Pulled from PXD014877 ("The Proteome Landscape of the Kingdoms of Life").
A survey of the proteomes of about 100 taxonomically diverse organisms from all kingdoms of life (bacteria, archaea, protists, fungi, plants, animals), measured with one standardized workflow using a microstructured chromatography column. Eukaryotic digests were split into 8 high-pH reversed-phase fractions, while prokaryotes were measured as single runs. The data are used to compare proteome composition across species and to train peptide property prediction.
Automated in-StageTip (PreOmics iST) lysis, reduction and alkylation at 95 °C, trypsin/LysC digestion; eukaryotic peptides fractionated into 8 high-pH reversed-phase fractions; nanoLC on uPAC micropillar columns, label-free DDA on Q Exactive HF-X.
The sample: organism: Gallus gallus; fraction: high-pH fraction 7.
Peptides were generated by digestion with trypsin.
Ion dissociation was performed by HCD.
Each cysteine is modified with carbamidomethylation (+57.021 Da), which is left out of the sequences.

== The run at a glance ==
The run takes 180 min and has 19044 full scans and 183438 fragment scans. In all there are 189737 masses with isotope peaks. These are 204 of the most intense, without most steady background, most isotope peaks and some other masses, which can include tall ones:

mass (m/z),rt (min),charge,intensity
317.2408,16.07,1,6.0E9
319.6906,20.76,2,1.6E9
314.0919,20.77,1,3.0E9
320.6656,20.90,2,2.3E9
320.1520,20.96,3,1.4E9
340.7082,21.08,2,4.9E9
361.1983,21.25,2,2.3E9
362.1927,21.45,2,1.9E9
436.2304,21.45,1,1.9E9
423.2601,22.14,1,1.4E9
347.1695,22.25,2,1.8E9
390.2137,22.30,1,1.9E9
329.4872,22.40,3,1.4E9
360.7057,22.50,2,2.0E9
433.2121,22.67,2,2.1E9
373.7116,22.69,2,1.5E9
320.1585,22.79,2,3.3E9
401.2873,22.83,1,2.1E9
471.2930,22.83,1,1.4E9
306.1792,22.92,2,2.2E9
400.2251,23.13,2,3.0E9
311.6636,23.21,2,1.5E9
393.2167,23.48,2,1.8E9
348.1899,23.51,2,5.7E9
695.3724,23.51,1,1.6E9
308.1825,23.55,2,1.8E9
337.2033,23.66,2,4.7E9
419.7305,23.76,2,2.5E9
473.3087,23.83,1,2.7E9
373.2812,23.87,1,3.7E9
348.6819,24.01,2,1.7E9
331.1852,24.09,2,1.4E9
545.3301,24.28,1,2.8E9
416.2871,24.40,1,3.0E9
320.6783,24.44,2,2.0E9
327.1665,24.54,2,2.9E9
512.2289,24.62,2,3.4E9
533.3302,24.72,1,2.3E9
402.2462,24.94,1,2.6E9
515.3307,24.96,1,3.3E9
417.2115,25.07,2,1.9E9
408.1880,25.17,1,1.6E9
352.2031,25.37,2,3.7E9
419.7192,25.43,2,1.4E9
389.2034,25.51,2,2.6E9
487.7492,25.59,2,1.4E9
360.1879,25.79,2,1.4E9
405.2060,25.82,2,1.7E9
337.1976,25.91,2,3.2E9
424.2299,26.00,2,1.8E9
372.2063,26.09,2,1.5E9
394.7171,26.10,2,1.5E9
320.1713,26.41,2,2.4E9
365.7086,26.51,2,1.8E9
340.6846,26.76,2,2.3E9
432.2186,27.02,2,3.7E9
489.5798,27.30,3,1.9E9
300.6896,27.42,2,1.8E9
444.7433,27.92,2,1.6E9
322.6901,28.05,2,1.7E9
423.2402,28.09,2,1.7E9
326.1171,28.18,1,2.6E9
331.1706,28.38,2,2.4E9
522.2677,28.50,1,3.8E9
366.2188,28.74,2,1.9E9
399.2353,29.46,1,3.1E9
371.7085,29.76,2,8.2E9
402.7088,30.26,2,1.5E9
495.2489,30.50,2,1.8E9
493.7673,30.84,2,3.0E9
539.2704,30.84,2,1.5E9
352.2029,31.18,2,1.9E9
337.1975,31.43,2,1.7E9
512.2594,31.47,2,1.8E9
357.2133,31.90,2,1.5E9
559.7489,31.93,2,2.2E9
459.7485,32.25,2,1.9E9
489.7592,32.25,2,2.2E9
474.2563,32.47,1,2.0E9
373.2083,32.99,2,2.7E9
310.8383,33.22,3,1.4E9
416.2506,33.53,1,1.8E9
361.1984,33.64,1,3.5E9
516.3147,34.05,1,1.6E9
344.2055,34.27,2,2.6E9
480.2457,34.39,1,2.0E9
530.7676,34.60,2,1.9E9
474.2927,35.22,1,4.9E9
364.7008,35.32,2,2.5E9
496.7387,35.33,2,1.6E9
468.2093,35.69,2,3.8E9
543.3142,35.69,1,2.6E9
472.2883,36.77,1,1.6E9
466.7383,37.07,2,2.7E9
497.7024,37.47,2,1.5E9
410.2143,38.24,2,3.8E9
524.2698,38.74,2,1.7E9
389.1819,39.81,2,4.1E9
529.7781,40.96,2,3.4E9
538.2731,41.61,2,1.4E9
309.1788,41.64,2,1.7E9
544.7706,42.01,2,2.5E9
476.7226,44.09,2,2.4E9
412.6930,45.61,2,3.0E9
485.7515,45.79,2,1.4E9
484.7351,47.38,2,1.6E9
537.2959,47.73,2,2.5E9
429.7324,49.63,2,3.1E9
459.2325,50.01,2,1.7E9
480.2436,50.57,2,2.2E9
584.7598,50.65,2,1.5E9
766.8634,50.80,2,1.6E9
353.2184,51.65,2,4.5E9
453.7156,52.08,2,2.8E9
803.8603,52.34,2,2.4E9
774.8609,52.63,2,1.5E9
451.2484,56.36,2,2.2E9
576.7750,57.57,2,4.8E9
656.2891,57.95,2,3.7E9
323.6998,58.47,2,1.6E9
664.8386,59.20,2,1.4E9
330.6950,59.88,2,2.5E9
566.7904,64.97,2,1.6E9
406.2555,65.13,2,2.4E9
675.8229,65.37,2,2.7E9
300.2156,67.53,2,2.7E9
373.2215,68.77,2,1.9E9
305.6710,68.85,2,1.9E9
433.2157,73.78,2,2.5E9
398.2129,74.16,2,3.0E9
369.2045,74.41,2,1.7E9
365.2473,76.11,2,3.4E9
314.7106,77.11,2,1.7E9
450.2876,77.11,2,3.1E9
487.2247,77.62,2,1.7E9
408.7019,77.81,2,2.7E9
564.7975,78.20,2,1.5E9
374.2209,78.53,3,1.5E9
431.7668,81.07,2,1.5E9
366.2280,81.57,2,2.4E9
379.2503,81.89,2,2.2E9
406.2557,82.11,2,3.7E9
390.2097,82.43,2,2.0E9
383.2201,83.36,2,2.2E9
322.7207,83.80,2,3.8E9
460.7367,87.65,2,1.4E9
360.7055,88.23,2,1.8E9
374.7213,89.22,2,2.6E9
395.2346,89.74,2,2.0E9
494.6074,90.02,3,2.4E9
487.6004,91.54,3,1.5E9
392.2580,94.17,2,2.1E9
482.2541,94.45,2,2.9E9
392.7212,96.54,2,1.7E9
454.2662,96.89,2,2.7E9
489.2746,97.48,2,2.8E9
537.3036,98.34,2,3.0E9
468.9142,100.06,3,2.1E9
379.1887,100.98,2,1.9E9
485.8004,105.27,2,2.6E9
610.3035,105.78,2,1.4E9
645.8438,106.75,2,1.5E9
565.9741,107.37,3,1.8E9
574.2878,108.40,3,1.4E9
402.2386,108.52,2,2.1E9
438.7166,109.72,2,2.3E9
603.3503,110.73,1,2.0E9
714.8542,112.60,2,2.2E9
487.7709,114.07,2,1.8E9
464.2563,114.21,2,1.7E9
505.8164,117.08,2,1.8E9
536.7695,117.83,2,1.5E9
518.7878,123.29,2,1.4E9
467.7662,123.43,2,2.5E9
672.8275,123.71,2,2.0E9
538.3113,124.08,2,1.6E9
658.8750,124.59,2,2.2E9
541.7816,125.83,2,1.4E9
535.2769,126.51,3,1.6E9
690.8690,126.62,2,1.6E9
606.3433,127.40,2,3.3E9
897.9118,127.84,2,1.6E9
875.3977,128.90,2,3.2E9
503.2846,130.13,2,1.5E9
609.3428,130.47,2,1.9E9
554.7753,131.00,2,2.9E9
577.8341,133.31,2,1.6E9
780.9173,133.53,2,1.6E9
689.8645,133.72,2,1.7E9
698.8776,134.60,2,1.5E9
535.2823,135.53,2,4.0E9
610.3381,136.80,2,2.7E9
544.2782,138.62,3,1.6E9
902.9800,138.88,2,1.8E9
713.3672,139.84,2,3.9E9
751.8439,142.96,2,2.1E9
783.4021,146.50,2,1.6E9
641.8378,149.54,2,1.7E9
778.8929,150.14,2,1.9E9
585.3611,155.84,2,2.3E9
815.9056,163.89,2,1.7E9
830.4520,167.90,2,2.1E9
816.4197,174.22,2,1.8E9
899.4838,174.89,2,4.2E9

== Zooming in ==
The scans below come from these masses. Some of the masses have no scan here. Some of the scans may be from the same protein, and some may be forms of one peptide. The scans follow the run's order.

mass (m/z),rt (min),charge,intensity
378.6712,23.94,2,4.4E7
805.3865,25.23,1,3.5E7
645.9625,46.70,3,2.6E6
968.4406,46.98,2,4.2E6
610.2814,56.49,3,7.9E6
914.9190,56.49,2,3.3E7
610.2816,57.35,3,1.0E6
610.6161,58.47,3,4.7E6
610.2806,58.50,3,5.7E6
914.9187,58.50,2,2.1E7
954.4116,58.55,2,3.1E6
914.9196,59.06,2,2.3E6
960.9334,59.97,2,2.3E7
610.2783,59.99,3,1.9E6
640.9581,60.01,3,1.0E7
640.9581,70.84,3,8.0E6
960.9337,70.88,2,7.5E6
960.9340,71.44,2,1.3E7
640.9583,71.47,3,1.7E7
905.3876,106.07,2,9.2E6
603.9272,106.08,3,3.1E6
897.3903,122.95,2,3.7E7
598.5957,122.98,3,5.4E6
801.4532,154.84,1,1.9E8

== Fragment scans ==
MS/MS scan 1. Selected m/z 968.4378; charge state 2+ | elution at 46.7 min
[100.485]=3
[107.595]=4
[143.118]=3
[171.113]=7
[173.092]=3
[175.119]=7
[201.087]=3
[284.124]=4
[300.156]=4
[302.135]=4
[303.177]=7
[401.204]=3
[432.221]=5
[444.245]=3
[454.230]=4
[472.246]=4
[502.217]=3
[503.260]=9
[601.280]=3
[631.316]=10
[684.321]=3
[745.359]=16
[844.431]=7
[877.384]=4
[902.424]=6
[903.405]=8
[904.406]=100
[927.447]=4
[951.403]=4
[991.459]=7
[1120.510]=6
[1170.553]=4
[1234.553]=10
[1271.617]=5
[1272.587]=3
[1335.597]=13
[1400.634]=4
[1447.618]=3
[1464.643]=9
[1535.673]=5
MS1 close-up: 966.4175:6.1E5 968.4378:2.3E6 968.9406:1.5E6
Explained peaks: {"745.36": "y7", "1335.60": "y12", "631.32": "y6", "1234.55": "y11", "1464.64": "y13", "503.26": "y4", "171.11": "b2", "844.43": "y8", "991.46": "y9", "175.12": "y1", "303.18": "y2", "1120.51": "y10", "1535.67": "y14", "432.22": "y3", "472.25": "b5", "1170.55": "y11-CH4SO", "454.23": "b5-H2O", "284.12": "int(AET-H2O)", "302.14": "int(AET)", "1400.63": "y13-CH4SO", "300.16": "b3", "143.12": "a2", "401.20": "b4", "201.09": "int(AE)", "601.28": "b6", "444.25": "a5", "1447.62": "y13-NH3", "173.09": "int(TA)", "684.32": "b7-H2O"}
Proposed sequence: VAETAETNEM(ox)VNGAAEQR - firm
Source protein: Spectrin beta chain (SPTBN1, A0A1D5P797)

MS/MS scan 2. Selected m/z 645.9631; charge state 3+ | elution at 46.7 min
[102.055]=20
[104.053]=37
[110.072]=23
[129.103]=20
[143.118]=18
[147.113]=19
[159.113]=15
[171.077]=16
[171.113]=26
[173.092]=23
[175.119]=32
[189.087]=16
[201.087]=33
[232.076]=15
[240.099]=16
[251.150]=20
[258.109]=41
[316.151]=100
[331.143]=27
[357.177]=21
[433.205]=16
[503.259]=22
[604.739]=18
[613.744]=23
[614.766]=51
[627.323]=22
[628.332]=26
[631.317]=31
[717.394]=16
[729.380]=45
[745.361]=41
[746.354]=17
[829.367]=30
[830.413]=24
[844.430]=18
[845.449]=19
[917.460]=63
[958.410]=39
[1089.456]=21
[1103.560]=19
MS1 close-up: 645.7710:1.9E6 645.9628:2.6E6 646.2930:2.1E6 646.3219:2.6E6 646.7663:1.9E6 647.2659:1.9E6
The same neutral mass as scan 1, in a different charge state and at about the same time. Recurring here: that scan's b2, y1, y4, y6, y7 and y8.
Explained peaks: {"745.36": "y7", "104.05": "immonium M", "175.12": "y1", "631.32": "y6", "171.11": "b2", "503.26": "y4", "102.06": "immonium E", "143.12": "a2", "844.43": "y8"}
Proposed sequence: VAETAETNEM(ox)VNGAAEQR - good
Source protein: Spectrin beta chain (SPTBN1, A0A1D5P797)

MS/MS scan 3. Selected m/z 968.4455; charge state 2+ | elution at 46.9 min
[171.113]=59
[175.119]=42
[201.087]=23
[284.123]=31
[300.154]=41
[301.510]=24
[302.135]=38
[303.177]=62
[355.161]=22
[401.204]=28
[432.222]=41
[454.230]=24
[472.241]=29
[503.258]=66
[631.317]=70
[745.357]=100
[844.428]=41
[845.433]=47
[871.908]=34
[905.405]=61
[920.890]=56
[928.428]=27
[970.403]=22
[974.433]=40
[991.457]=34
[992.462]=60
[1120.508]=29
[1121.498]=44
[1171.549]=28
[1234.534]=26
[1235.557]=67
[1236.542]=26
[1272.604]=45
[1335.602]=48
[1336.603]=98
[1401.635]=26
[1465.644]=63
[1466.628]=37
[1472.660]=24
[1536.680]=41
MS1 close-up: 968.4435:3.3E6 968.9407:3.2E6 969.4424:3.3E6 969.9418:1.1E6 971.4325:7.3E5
Same neutral mass as scan 2, in a different charge state and at about the same time. Shared peaks include that scan's b2, y1, y4, y6, y7 and y8.
Explained peaks: {"745.36": "y7", "631.32": "y6", "503.26": "y4", "303.18": "y2", "171.11": "b2", "1335.60": "y12", "175.12": "y1", "432.22": "y3", "300.15": "b3", "844.43": "y8", "974.43": "y9-NH3", "302.14": "int(AET)", "991.46": "y9", "284.12": "int(AET-H2O)", "1120.51": "y10", "472.24": "b5", "401.20": "b4", "1234.53": "y11", "454.23": "b5-H2O", "201.09": "int(AE)"}
Proposed sequence: VAETAETNEM(ox)VNGAAEQR - good
Source protein: Spectrin beta chain (SPTBN1, A0A1D5P797)

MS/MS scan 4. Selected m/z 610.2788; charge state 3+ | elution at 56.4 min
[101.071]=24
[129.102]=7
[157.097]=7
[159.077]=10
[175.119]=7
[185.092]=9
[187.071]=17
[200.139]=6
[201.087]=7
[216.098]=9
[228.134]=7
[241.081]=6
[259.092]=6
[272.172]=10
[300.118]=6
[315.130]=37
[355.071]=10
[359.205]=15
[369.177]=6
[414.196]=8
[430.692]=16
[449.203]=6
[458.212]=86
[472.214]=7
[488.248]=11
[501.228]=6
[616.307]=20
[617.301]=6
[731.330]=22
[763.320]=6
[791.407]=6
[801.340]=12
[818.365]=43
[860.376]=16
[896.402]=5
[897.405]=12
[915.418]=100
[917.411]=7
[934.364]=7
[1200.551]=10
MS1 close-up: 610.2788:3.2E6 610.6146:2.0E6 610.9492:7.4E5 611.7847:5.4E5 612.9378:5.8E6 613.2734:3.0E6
Explained peaks: {"915.42": "y8", "458.21": "y8++", "818.37": "y7", "315.13": "b3", "101.07": "immonium Q", "731.33": "y6", "616.31": "y5", "187.07": "b2", "359.21": "y3", "801.34": "b8", "897.41": "b9-NH3", "488.25": "y4", "1200.55": "y11", "272.17": "y2", "159.08": "a2", "216.10": "int(SQ)", "185.09": "int(PS)", "414.20": "b4", "228.13": "int(QV)", "175.12": "y1", "157.10": "int(PS-CO)", "449.20": "y8-H2O++", "200.14": "int(QV-CO)", "300.12": "int(PSD)", "501.23": "b5", "896.40": "b9-H2O"}
Proposed sequence: GEQVSQN(deam)GLPSDQESPR - good
Source protein: Spectrin beta chain (SPTBN1, A0A1D5P797)

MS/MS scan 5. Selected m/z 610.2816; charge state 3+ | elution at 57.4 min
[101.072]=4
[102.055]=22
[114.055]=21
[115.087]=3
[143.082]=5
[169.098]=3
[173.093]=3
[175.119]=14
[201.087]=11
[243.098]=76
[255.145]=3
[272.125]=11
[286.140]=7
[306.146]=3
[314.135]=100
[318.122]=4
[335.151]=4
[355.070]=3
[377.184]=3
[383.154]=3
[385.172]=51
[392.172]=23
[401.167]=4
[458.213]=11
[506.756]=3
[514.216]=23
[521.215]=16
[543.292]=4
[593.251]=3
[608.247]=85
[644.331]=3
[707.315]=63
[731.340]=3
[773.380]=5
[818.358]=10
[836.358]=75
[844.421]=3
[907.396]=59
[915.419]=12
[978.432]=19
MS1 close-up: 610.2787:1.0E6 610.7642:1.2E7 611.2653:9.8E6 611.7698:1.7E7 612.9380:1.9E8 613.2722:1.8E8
Explained peaks: {"102.06": "immonium E", "175.12": "y1", "915.42": "y8", "458.21": "y8++", "818.36": "y7", "101.07": "immonium Q", "255.15": "y2-NH3", "731.34": "y6"}
Proposed sequence: GEQVSQN(deam)GLPSDQESPR - tentative
Source protein: Spectrin beta chain (SPTBN1, A0A1D5P797), if the peptide is right

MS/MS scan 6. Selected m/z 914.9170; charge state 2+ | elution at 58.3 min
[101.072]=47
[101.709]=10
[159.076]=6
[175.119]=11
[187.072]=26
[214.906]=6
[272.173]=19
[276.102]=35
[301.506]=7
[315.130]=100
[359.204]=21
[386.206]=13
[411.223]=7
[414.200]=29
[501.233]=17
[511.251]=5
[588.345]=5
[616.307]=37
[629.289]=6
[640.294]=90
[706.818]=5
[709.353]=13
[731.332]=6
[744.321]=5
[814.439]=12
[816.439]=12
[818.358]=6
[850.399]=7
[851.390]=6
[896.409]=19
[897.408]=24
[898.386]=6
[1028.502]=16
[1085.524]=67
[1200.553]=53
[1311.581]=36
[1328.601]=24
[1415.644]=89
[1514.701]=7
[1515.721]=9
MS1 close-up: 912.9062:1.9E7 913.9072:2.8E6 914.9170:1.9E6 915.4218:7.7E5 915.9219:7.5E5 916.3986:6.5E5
The same neutral mass as scan 4, in a different charge state, but 2 min later. The peaks in common include scan 4's b5, y1, y2, y3, y5, y6, y7 and y11.
Explained peaks: {"315.13": "b3", "1415.64": "y13", "1085.52": "y10", "1200.55": "y11", "101.07": "immonium Q", "616.31": "y5", "1311.58": "y12-NH3", "414.20": "b4", "187.07": "b2", "1328.60": "y12", "359.20": "y3", "896.41": "b9-H2O", "272.17": "y2", "501.23": "b5", "1028.50": "y9", "386.21": "a4", "175.12": "y1", "1514.70": "y14", "159.08": "a2", "731.33": "y6", "629.29": "b6", "818.36": "y7", "898.39": "y8-NH3", "744.32": "b7"}
Proposed sequence: GEQVSQN(deam)GLPSDQESPR - firm
Source protein: Spectrin beta chain (SPTBN1, A0A1D5P797)

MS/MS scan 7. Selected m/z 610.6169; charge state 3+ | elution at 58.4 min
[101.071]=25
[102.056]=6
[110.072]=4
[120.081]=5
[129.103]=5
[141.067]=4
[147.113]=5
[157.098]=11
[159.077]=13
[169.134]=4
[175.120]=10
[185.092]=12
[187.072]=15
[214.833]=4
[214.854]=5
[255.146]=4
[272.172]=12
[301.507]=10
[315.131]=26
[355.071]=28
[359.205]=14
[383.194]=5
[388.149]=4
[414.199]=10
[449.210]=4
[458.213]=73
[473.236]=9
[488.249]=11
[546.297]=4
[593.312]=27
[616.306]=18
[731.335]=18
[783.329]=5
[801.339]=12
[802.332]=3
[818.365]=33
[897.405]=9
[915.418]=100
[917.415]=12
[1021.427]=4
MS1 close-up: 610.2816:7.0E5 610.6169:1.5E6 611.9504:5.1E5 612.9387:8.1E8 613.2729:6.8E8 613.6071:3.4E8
Explained peaks: {"915.42": "y8", "458.21": "y8++", "818.37": "y7", "315.13": "b3", "101.07": "immonium Q", "731.34": "y6", "616.31": "y5", "187.07": "b2", "359.21": "y3", "159.08": "a2", "185.09": "int(PS)", "801.34": "b8", "272.17": "y2", "157.10": "int(PS-CO)", "488.25": "y4", "175.12": "y1", "414.20": "b4", "897.41": "b9-NH3", "102.06": "immonium E", "383.19": "int(N(deam)GLP)", "783.33": "b8-H2O", "255.15": "y2-NH3", "449.21": "y8-H2O++", "388.15": "int(SQN(deam)G)"}
Proposed sequence: GEQVSQN(deam)GLPSDQESPR selected as M+1 - good
Source protein: Spectrin beta chain (SPTBN1, A0A1D5P797)

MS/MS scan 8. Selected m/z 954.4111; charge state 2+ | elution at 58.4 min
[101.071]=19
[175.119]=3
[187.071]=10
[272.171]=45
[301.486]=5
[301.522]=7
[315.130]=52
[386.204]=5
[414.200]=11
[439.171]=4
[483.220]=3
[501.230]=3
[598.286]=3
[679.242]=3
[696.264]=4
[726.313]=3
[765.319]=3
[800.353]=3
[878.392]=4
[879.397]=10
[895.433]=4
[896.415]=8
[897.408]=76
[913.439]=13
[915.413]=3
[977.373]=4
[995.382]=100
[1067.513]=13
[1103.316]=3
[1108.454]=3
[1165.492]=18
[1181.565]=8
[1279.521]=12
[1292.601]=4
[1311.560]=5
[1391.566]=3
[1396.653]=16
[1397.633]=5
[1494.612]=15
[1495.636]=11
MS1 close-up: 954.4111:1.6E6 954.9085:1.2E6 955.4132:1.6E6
Against scan 6, this peptide measures about 78.99 Da heavier. Recurring here: that scan's b2, b3, b4, b5, y1 and y2. Shifted by that mass: scan 6's y11 to 1279.52, y13 to 1494.61.
Explained peaks: {"995.38": "y8", "897.41": "y8-H3PO4", "315.13": "b3", "272.17": "y2", "101.07": "immonium Q", "1165.49": "y10", "1396.65": "y13-H3PO4", "1494.61": "y13", "1067.51": "y10-H3PO4", "913.44": "b9", "1279.52": "y11", "414.20": "b4", "187.07": "b2", "896.42": "b9-NH3", "1181.57": "y11-H3PO4", "386.20": "a4", "977.37": "y8-H2O", "696.26": "y5", "439.17": "y3", "895.43": "b9-H2O", "483.22": "b5-H2O", "598.29": "y5-H3PO4", "726.31": "b7-NH3", "1108.45": "y9", "679.24": "y5-NH3", "175.12": "y1", "800.35": "b8", "501.23": "b5"}
Proposed sequence: GEQVSQNGLPSDQES(ph)PR - firm
Source protein: Spectrin beta chain (SPTBN1, A0A1D5P797)

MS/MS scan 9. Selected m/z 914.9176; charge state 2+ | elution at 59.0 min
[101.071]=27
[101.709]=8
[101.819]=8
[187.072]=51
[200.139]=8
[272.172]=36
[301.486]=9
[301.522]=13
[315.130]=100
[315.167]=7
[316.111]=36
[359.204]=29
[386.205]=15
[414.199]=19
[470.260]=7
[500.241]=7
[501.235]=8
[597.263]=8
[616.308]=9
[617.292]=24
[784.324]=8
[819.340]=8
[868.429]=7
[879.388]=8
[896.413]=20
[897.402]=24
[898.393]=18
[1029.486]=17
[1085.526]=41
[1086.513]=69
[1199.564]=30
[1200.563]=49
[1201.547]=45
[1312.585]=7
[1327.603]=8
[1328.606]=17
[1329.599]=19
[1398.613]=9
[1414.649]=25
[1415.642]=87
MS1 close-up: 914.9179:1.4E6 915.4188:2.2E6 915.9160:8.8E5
Explained peaks: {"315.13": "b3", "1415.64": "y13", "187.07": "b2", "1085.53": "y10", "272.17": "y2", "359.20": "y3", "101.07": "immonium Q", "897.40": "b9-NH3", "896.41": "b9-H2O", "414.20": "b4", "1329.60": "y12 iso1", "898.39": "y8-NH3", "1328.61": "y12", "386.21": "a4", "616.31": "y5", "1398.61": "y13-NH3", "501.24": "b5", "315.17": "int(QVS)"}
Proposed sequence: GEQVSQN(deam)GLPSDQESPR - tentative; alternatively GEQVSQNGLPSDQ(deam)ESPR - tentative
Source protein: Spectrin beta chain (SPTBN1, A0A1D5P797)

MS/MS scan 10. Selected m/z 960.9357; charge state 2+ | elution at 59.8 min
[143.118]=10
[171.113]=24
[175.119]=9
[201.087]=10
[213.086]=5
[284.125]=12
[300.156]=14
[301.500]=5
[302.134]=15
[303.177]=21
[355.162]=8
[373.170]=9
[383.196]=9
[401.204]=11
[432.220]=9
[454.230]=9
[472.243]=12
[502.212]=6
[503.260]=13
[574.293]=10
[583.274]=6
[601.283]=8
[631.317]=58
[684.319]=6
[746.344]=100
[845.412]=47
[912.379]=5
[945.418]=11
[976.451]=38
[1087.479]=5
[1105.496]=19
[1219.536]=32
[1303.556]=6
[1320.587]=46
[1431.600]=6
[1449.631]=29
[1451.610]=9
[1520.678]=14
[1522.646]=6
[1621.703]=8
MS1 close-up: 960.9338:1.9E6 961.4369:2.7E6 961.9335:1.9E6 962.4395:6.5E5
Relative to scan 1, the neutral mass is about 15.00 Da lighter. The peaks in common include that scan's b4, b5, b6, y1, y2, y3, y4 and y6. Moved by the same mass: scan 1's y9 to 976.45, y10 to 1105.50, y11 to 1219.54, y12 to 1320.59, y13 to 1449.63.
Explained peaks: {"746.34": "y7", "631.32": "y6", "845.41": "y8", "1320.59": "y12", "976.45": "y9", "1219.54": "y11", "1449.63": "y13", "171.11": "b2", "303.18": "y2", "1105.50": "y10", "302.13": "int(AET)", "300.16": "b3", "1520.68": "y14", "503.26": "y4", "284.13": "int(AET-H2O)", "472.24": "b5", "401.20": "b4", "945.42": "b9", "574.29": "y5", "143.12": "a2", "201.09": "int(AE)", "432.22": "y3", "373.17": "int(AETA)", "454.23": "b5-H2O", "175.12": "y1", "383.20": "b4-H2O", "1621.70": "y15", "601.28": "b6", "684.32": "b7-H2O", "1303.56": "y12-NH3", "583.27": "b6-H2O", "1087.48": "y10-H2O"}
Proposed sequence: VAETAETNEMVN(deam)GAAEQR - firm
Source protein: Spectrin beta chain (SPTBN1, A0A1D5P797)

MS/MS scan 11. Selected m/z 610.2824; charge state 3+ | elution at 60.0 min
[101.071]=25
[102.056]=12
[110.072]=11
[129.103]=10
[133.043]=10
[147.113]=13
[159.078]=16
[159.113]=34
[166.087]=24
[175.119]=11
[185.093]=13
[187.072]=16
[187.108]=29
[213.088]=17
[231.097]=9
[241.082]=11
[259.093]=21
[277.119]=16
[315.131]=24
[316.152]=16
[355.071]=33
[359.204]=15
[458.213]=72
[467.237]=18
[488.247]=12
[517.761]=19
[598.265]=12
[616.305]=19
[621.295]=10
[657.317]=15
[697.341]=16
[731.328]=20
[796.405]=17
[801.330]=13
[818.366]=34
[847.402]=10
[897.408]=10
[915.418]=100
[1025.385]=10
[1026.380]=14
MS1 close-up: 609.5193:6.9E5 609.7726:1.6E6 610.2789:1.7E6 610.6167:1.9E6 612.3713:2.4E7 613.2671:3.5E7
The same neutral mass as scan 6, at another charge, but 2 min later. Shared peaks include that scan's b2, b3, y1, y3, y5, y6 and y7.
Explained peaks: {"915.42": "y8", "458.21": "y8++", "818.37": "y7", "159.11": "int(VS-CO)", "187.11": "int(VS)", "101.07": "immonium Q", "315.13": "b3", "731.33": "y6", "616.31": "y5", "187.07": "b2", "159.08": "a2", "359.20": "y3", "185.09": "int(PS)", "488.25": "y4", "102.06": "immonium E", "175.12": "y1"}
Proposed sequence: GEQVSQN(deam)GLPSDQESPR - good; alternatively GEQVSQ(deam)NGLPSDQESPR - speculative
Source protein: Spectrin beta chain (SPTBN1, A0A1D5P797)

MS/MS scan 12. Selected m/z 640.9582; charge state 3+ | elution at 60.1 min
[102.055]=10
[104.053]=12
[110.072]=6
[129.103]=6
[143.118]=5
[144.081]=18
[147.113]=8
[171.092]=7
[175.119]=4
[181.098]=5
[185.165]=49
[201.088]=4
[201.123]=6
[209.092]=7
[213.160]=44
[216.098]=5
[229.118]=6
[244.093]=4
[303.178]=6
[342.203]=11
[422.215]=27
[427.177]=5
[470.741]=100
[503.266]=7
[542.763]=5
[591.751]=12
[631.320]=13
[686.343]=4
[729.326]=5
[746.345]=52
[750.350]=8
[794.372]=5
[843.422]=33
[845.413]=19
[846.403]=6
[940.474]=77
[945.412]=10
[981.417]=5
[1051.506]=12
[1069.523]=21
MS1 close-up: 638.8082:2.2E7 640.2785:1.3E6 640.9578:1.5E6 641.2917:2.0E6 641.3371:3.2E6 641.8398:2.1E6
The same neutral mass as scan 10, at another charge and at about the same time. Shared peaks include scan 10's b9, y1, y2, y4, y6, y7 and y8.
Explained peaks: {"746.35": "y7", "845.41": "y8", "631.32": "y6", "104.05": "immonium M", "945.41": "b9", "102.06": "immonium E", "503.27": "y4", "303.18": "y2", "143.12": "a2", "729.33": "y7-NH3", "175.12": "y1", "244.09": "int(N(deam)GA)"}
Proposed sequence: VAETAETNEMVN(deam)GAAEQR - good
Source protein: Spectrin beta chain (SPTBN1, A0A1D5P797)

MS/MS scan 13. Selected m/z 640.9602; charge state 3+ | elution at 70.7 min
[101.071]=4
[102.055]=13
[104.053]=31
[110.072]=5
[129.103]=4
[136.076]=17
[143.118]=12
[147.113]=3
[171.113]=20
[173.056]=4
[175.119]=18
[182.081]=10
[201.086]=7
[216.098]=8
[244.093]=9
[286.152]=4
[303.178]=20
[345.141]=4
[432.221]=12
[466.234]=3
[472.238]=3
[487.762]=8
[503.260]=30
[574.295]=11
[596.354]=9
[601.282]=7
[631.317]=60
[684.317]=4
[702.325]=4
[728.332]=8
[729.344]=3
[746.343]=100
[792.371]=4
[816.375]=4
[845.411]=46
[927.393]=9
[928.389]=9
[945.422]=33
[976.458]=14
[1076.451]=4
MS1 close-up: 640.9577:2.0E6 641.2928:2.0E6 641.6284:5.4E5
Same neutral mass as scan 10, at another charge, but 11 min later. Shared peaks include that scan's y2, y3, y4, y5, y6, y7, y8 and y9.
Explained peaks: {"746.34": "y7", "631.32": "y6", "845.41": "y8", "945.42": "b9", "104.05": "immonium M", "503.26": "y4", "171.11": "b2", "303.18": "y2", "175.12": "y1", "976.46": "y9", "102.06": "immonium E", "143.12": "a2", "432.22": "y3", "574.30": "y5", "928.39": "b9-NH3", "244.09": "int(NE)", "216.10": "int(TN)", "728.33": "y7-H2O", "601.28": "b6", "201.09": "int(AE)", "816.38": "b8", "684.32": "b7-H2O", "173.06": "int(N(deam)G)", "345.14": "int(ETN)", "702.33": "b7", "1076.45": "b10", "286.15": "y2-NH3", "101.07": "immonium Q", "472.24": "b5"}
Proposed sequence: VAETAETNEMVN(deam)GAAEQR - firm
Source protein: Spectrin beta chain (SPTBN1, A0A1D5P797)

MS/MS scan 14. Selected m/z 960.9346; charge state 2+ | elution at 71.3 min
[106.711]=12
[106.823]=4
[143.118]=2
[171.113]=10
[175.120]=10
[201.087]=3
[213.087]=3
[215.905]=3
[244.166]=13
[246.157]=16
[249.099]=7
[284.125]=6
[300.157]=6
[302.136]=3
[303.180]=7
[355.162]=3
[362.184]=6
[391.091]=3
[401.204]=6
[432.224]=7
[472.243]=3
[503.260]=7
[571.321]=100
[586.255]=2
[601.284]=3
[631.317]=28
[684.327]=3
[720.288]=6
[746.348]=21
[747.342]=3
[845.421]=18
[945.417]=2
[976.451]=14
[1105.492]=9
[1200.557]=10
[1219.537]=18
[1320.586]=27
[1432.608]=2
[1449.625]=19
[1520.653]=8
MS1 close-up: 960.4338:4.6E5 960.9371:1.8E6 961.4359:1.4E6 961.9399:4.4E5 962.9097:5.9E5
The same neutral mass as scan 12, at another charge, but 11 min later. The peaks in common include scan 12's b9, y1, y2, y4, y6, y7 and y8.
Explained peaks: {"631.32": "y6", "1320.59": "y12", "746.35": "y7", "1449.63": "y13", "1219.54": "y11", "845.42": "y8", "976.45": "y9", "171.11": "b2", "175.12": "y1", "1105.49": "y10", "1520.65": "y14", "503.26": "y4", "432.22": "y3", "303.18": "y2", "401.20": "b4", "300.16": "b3", "284.13": "int(AET-H2O)", "302.14": "int(AET)", "472.24": "b5", "601.28": "b6", "684.33": "b7-H2O", "201.09": "int(AE)", "143.12": "a2", "945.42": "b9", "1432.61": "y13-NH3"}
Proposed sequence: VAETAETNEMVN(deam)GAAEQR - firm
Source protein: Spectrin beta chain (SPTBN1, A0A1D5P797)

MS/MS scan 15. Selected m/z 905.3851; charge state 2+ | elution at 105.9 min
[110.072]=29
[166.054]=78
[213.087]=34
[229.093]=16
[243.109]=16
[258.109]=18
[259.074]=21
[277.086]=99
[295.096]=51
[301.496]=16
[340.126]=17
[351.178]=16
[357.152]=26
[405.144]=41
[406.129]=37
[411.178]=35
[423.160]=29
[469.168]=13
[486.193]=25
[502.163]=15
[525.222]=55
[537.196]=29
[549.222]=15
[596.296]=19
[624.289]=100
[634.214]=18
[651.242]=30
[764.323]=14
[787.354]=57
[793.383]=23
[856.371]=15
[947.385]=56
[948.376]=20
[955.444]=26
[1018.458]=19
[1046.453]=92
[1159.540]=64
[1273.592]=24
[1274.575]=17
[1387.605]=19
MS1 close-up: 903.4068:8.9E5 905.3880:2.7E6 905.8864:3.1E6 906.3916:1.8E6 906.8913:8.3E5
Explained peaks: {"624.29": "b5", "277.09": "y2-H2O", "1046.45": "b8", "166.05": "y1", "1159.54": "b9", "787.35": "b6", "947.39": "b7", "525.22": "b4", "295.10": "y2", "405.14": "y3-H2O", "406.13": "y3-NH3", "411.18": "b3", "651.24": "y5", "110.07": "immonium H", "423.16": "y3", "537.20": "y4", "357.15": "int(NNQ)", "486.19": "int(NNQE)", "1273.59": "b10", "596.30": "a5", "1018.46": "a8", "258.11": "int(QE)", "634.21": "y5-NH3", "243.11": "int(NQ)", "229.09": "int(NN)", "351.18": "int(HNV)", "764.32": "y6"}
Proposed sequence: SWHNVYCVINNQEM(ox) - firm
Source protein: Spectrin beta chain (SPTBN1, A0A1D5P797)

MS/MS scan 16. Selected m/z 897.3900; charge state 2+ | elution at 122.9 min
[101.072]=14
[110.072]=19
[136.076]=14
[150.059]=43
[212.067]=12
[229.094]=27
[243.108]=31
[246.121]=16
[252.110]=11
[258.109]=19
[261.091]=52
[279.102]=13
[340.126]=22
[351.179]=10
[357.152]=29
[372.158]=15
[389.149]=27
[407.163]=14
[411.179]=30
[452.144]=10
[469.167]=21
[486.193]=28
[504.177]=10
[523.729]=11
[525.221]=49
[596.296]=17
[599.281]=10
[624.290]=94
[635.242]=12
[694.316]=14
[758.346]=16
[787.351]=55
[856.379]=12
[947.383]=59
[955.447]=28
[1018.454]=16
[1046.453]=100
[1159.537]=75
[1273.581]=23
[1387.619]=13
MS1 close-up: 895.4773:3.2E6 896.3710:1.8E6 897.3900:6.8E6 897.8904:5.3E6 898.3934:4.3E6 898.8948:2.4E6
Compared with scan 15, the neutral mass is about 15.99 Da lighter. Shared peaks include scan 15's b3, b4, b5, b6, b7, b8, b9 and b10. Moved by the same mass: that scan's y1 to 150.06, y2 to 279.10, y3 to 407.16, y5 to 635.24.
Explained peaks: {"1046.45": "b8", "624.29": "b5", "1159.54": "b9", "947.38": "b7", "787.35": "b6", "261.09": "y2-H2O", "525.22": "b4", "150.06": "y1", "243.11": "int(NQ)", "411.18": "b3", "357.15": "int(NNQ)", "486.19": "int(NNQE)", "389.15": "y3-H2O", "229.09": "int(NN)", "1273.58": "b10", "258.11": "int(QE)", "110.07": "immonium H", "596.30": "a5", "1018.45": "a8", "246.12": "a2", "758.35": "b12++", "407.16": "y3", "101.07": "immonium Q", "136.08": "immonium Y", "694.32": "b11++", "1387.62": "b11", "279.10": "y2", "635.24": "y5", "523.73": "b8++", "252.11": "int(HN)", "351.18": "int(HNV)", "504.18": "y4-NH3"}
Proposed sequence: SWHNVYCVINNQEM - firm
Source protein: Spectrin beta chain (SPTBN1, A0A1D5P797)

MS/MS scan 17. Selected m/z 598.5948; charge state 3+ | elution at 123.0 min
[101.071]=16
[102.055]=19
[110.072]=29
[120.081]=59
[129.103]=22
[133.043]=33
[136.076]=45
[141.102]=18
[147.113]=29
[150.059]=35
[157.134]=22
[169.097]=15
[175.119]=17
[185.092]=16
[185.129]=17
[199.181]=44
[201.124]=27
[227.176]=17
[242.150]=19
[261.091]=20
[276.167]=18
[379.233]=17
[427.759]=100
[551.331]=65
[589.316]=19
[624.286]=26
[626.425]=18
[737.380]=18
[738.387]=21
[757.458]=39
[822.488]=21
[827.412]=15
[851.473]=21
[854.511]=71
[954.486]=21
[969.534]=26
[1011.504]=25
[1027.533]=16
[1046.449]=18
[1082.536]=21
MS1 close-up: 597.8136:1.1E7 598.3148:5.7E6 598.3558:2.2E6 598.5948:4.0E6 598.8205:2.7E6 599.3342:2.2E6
The same neutral mass as scan 16, in a different charge state and at about the same time. Recurring here: scan 16's b5, b8 and y1.
Explained peaks: {"136.08": "immonium Y", "150.06": "y1", "133.04": "immonium C(cam)", "110.07": "immonium H", "624.29": "b5", "261.09": "y2-H2O", "102.06": "immonium E", "1046.45": "b8", "101.07": "immonium Q"}
Proposed sequence: SWHNVYCVINNQEM - tentative
Source protein: Spectrin beta chain (SPTBN1, A0A1D5P797), if the peptide is right

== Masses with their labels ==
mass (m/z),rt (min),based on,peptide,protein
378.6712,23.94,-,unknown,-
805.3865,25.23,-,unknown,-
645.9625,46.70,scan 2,VAETAETNEM(ox)VNGAAEQR,SPTBN1
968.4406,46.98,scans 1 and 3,VAETAETNEM(ox)VNGAAEQR,SPTBN1
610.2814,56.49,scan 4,GEQVSQN(deam)GLPSDQESPR,SPTBN1
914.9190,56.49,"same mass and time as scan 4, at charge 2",GEQVSQN(deam)GLPSDQESPR,SPTBN1
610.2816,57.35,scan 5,GEQVSQN(deam)GLPSDQESPR (only a guess),"SPTBN1, if the peptide is right"
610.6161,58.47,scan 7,GEQVSQN(deam)GLPSDQESPR selected as M+1,SPTBN1
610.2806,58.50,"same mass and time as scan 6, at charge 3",GEQVSQN(deam)GLPSDQESPR,SPTBN1
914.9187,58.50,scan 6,GEQVSQN(deam)GLPSDQESPR,SPTBN1
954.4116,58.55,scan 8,GEQVSQNGLPSDQES(ph)PR,SPTBN1
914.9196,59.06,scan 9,GEQVSQN(deam)GLPSDQESPR (site uncertain),SPTBN1
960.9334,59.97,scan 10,VAETAETNEMVN(deam)GAAEQR,SPTBN1
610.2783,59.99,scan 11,GEQVSQN(deam)GLPSDQESPR (site uncertain),SPTBN1
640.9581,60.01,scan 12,VAETAETNEMVN(deam)GAAEQR,SPTBN1
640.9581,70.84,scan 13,VAETAETNEMVN(deam)GAAEQR,SPTBN1
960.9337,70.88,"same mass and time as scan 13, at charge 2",VAETAETNEMVN(deam)GAAEQR,SPTBN1
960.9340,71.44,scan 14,VAETAETNEMVN(deam)GAAEQR,SPTBN1
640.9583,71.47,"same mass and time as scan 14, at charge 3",VAETAETNEMVN(deam)GAAEQR,SPTBN1
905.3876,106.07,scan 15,SWHNVYCVINNQEM(ox),SPTBN1
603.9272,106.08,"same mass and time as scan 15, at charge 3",SWHNVYCVINNQEM(ox),SPTBN1
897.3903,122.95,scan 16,SWHNVYCVINNQEM,SPTBN1
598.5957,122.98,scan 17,SWHNVYCVINNQEM (uncertain),"SPTBN1, if the peptide is right"
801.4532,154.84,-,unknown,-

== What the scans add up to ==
- Scans 1, 2, 3, 4, 6, 7, 8, 9, 10, 11, 12, 13, 14, 15 and 16: 3 peptides of Spectrin beta chain (SPTBN1, A0A1D5P797). These scans cover residues 2110-2144 and 2207-2220 of its 2349 residues. Scans 5 and 17 may belong here too.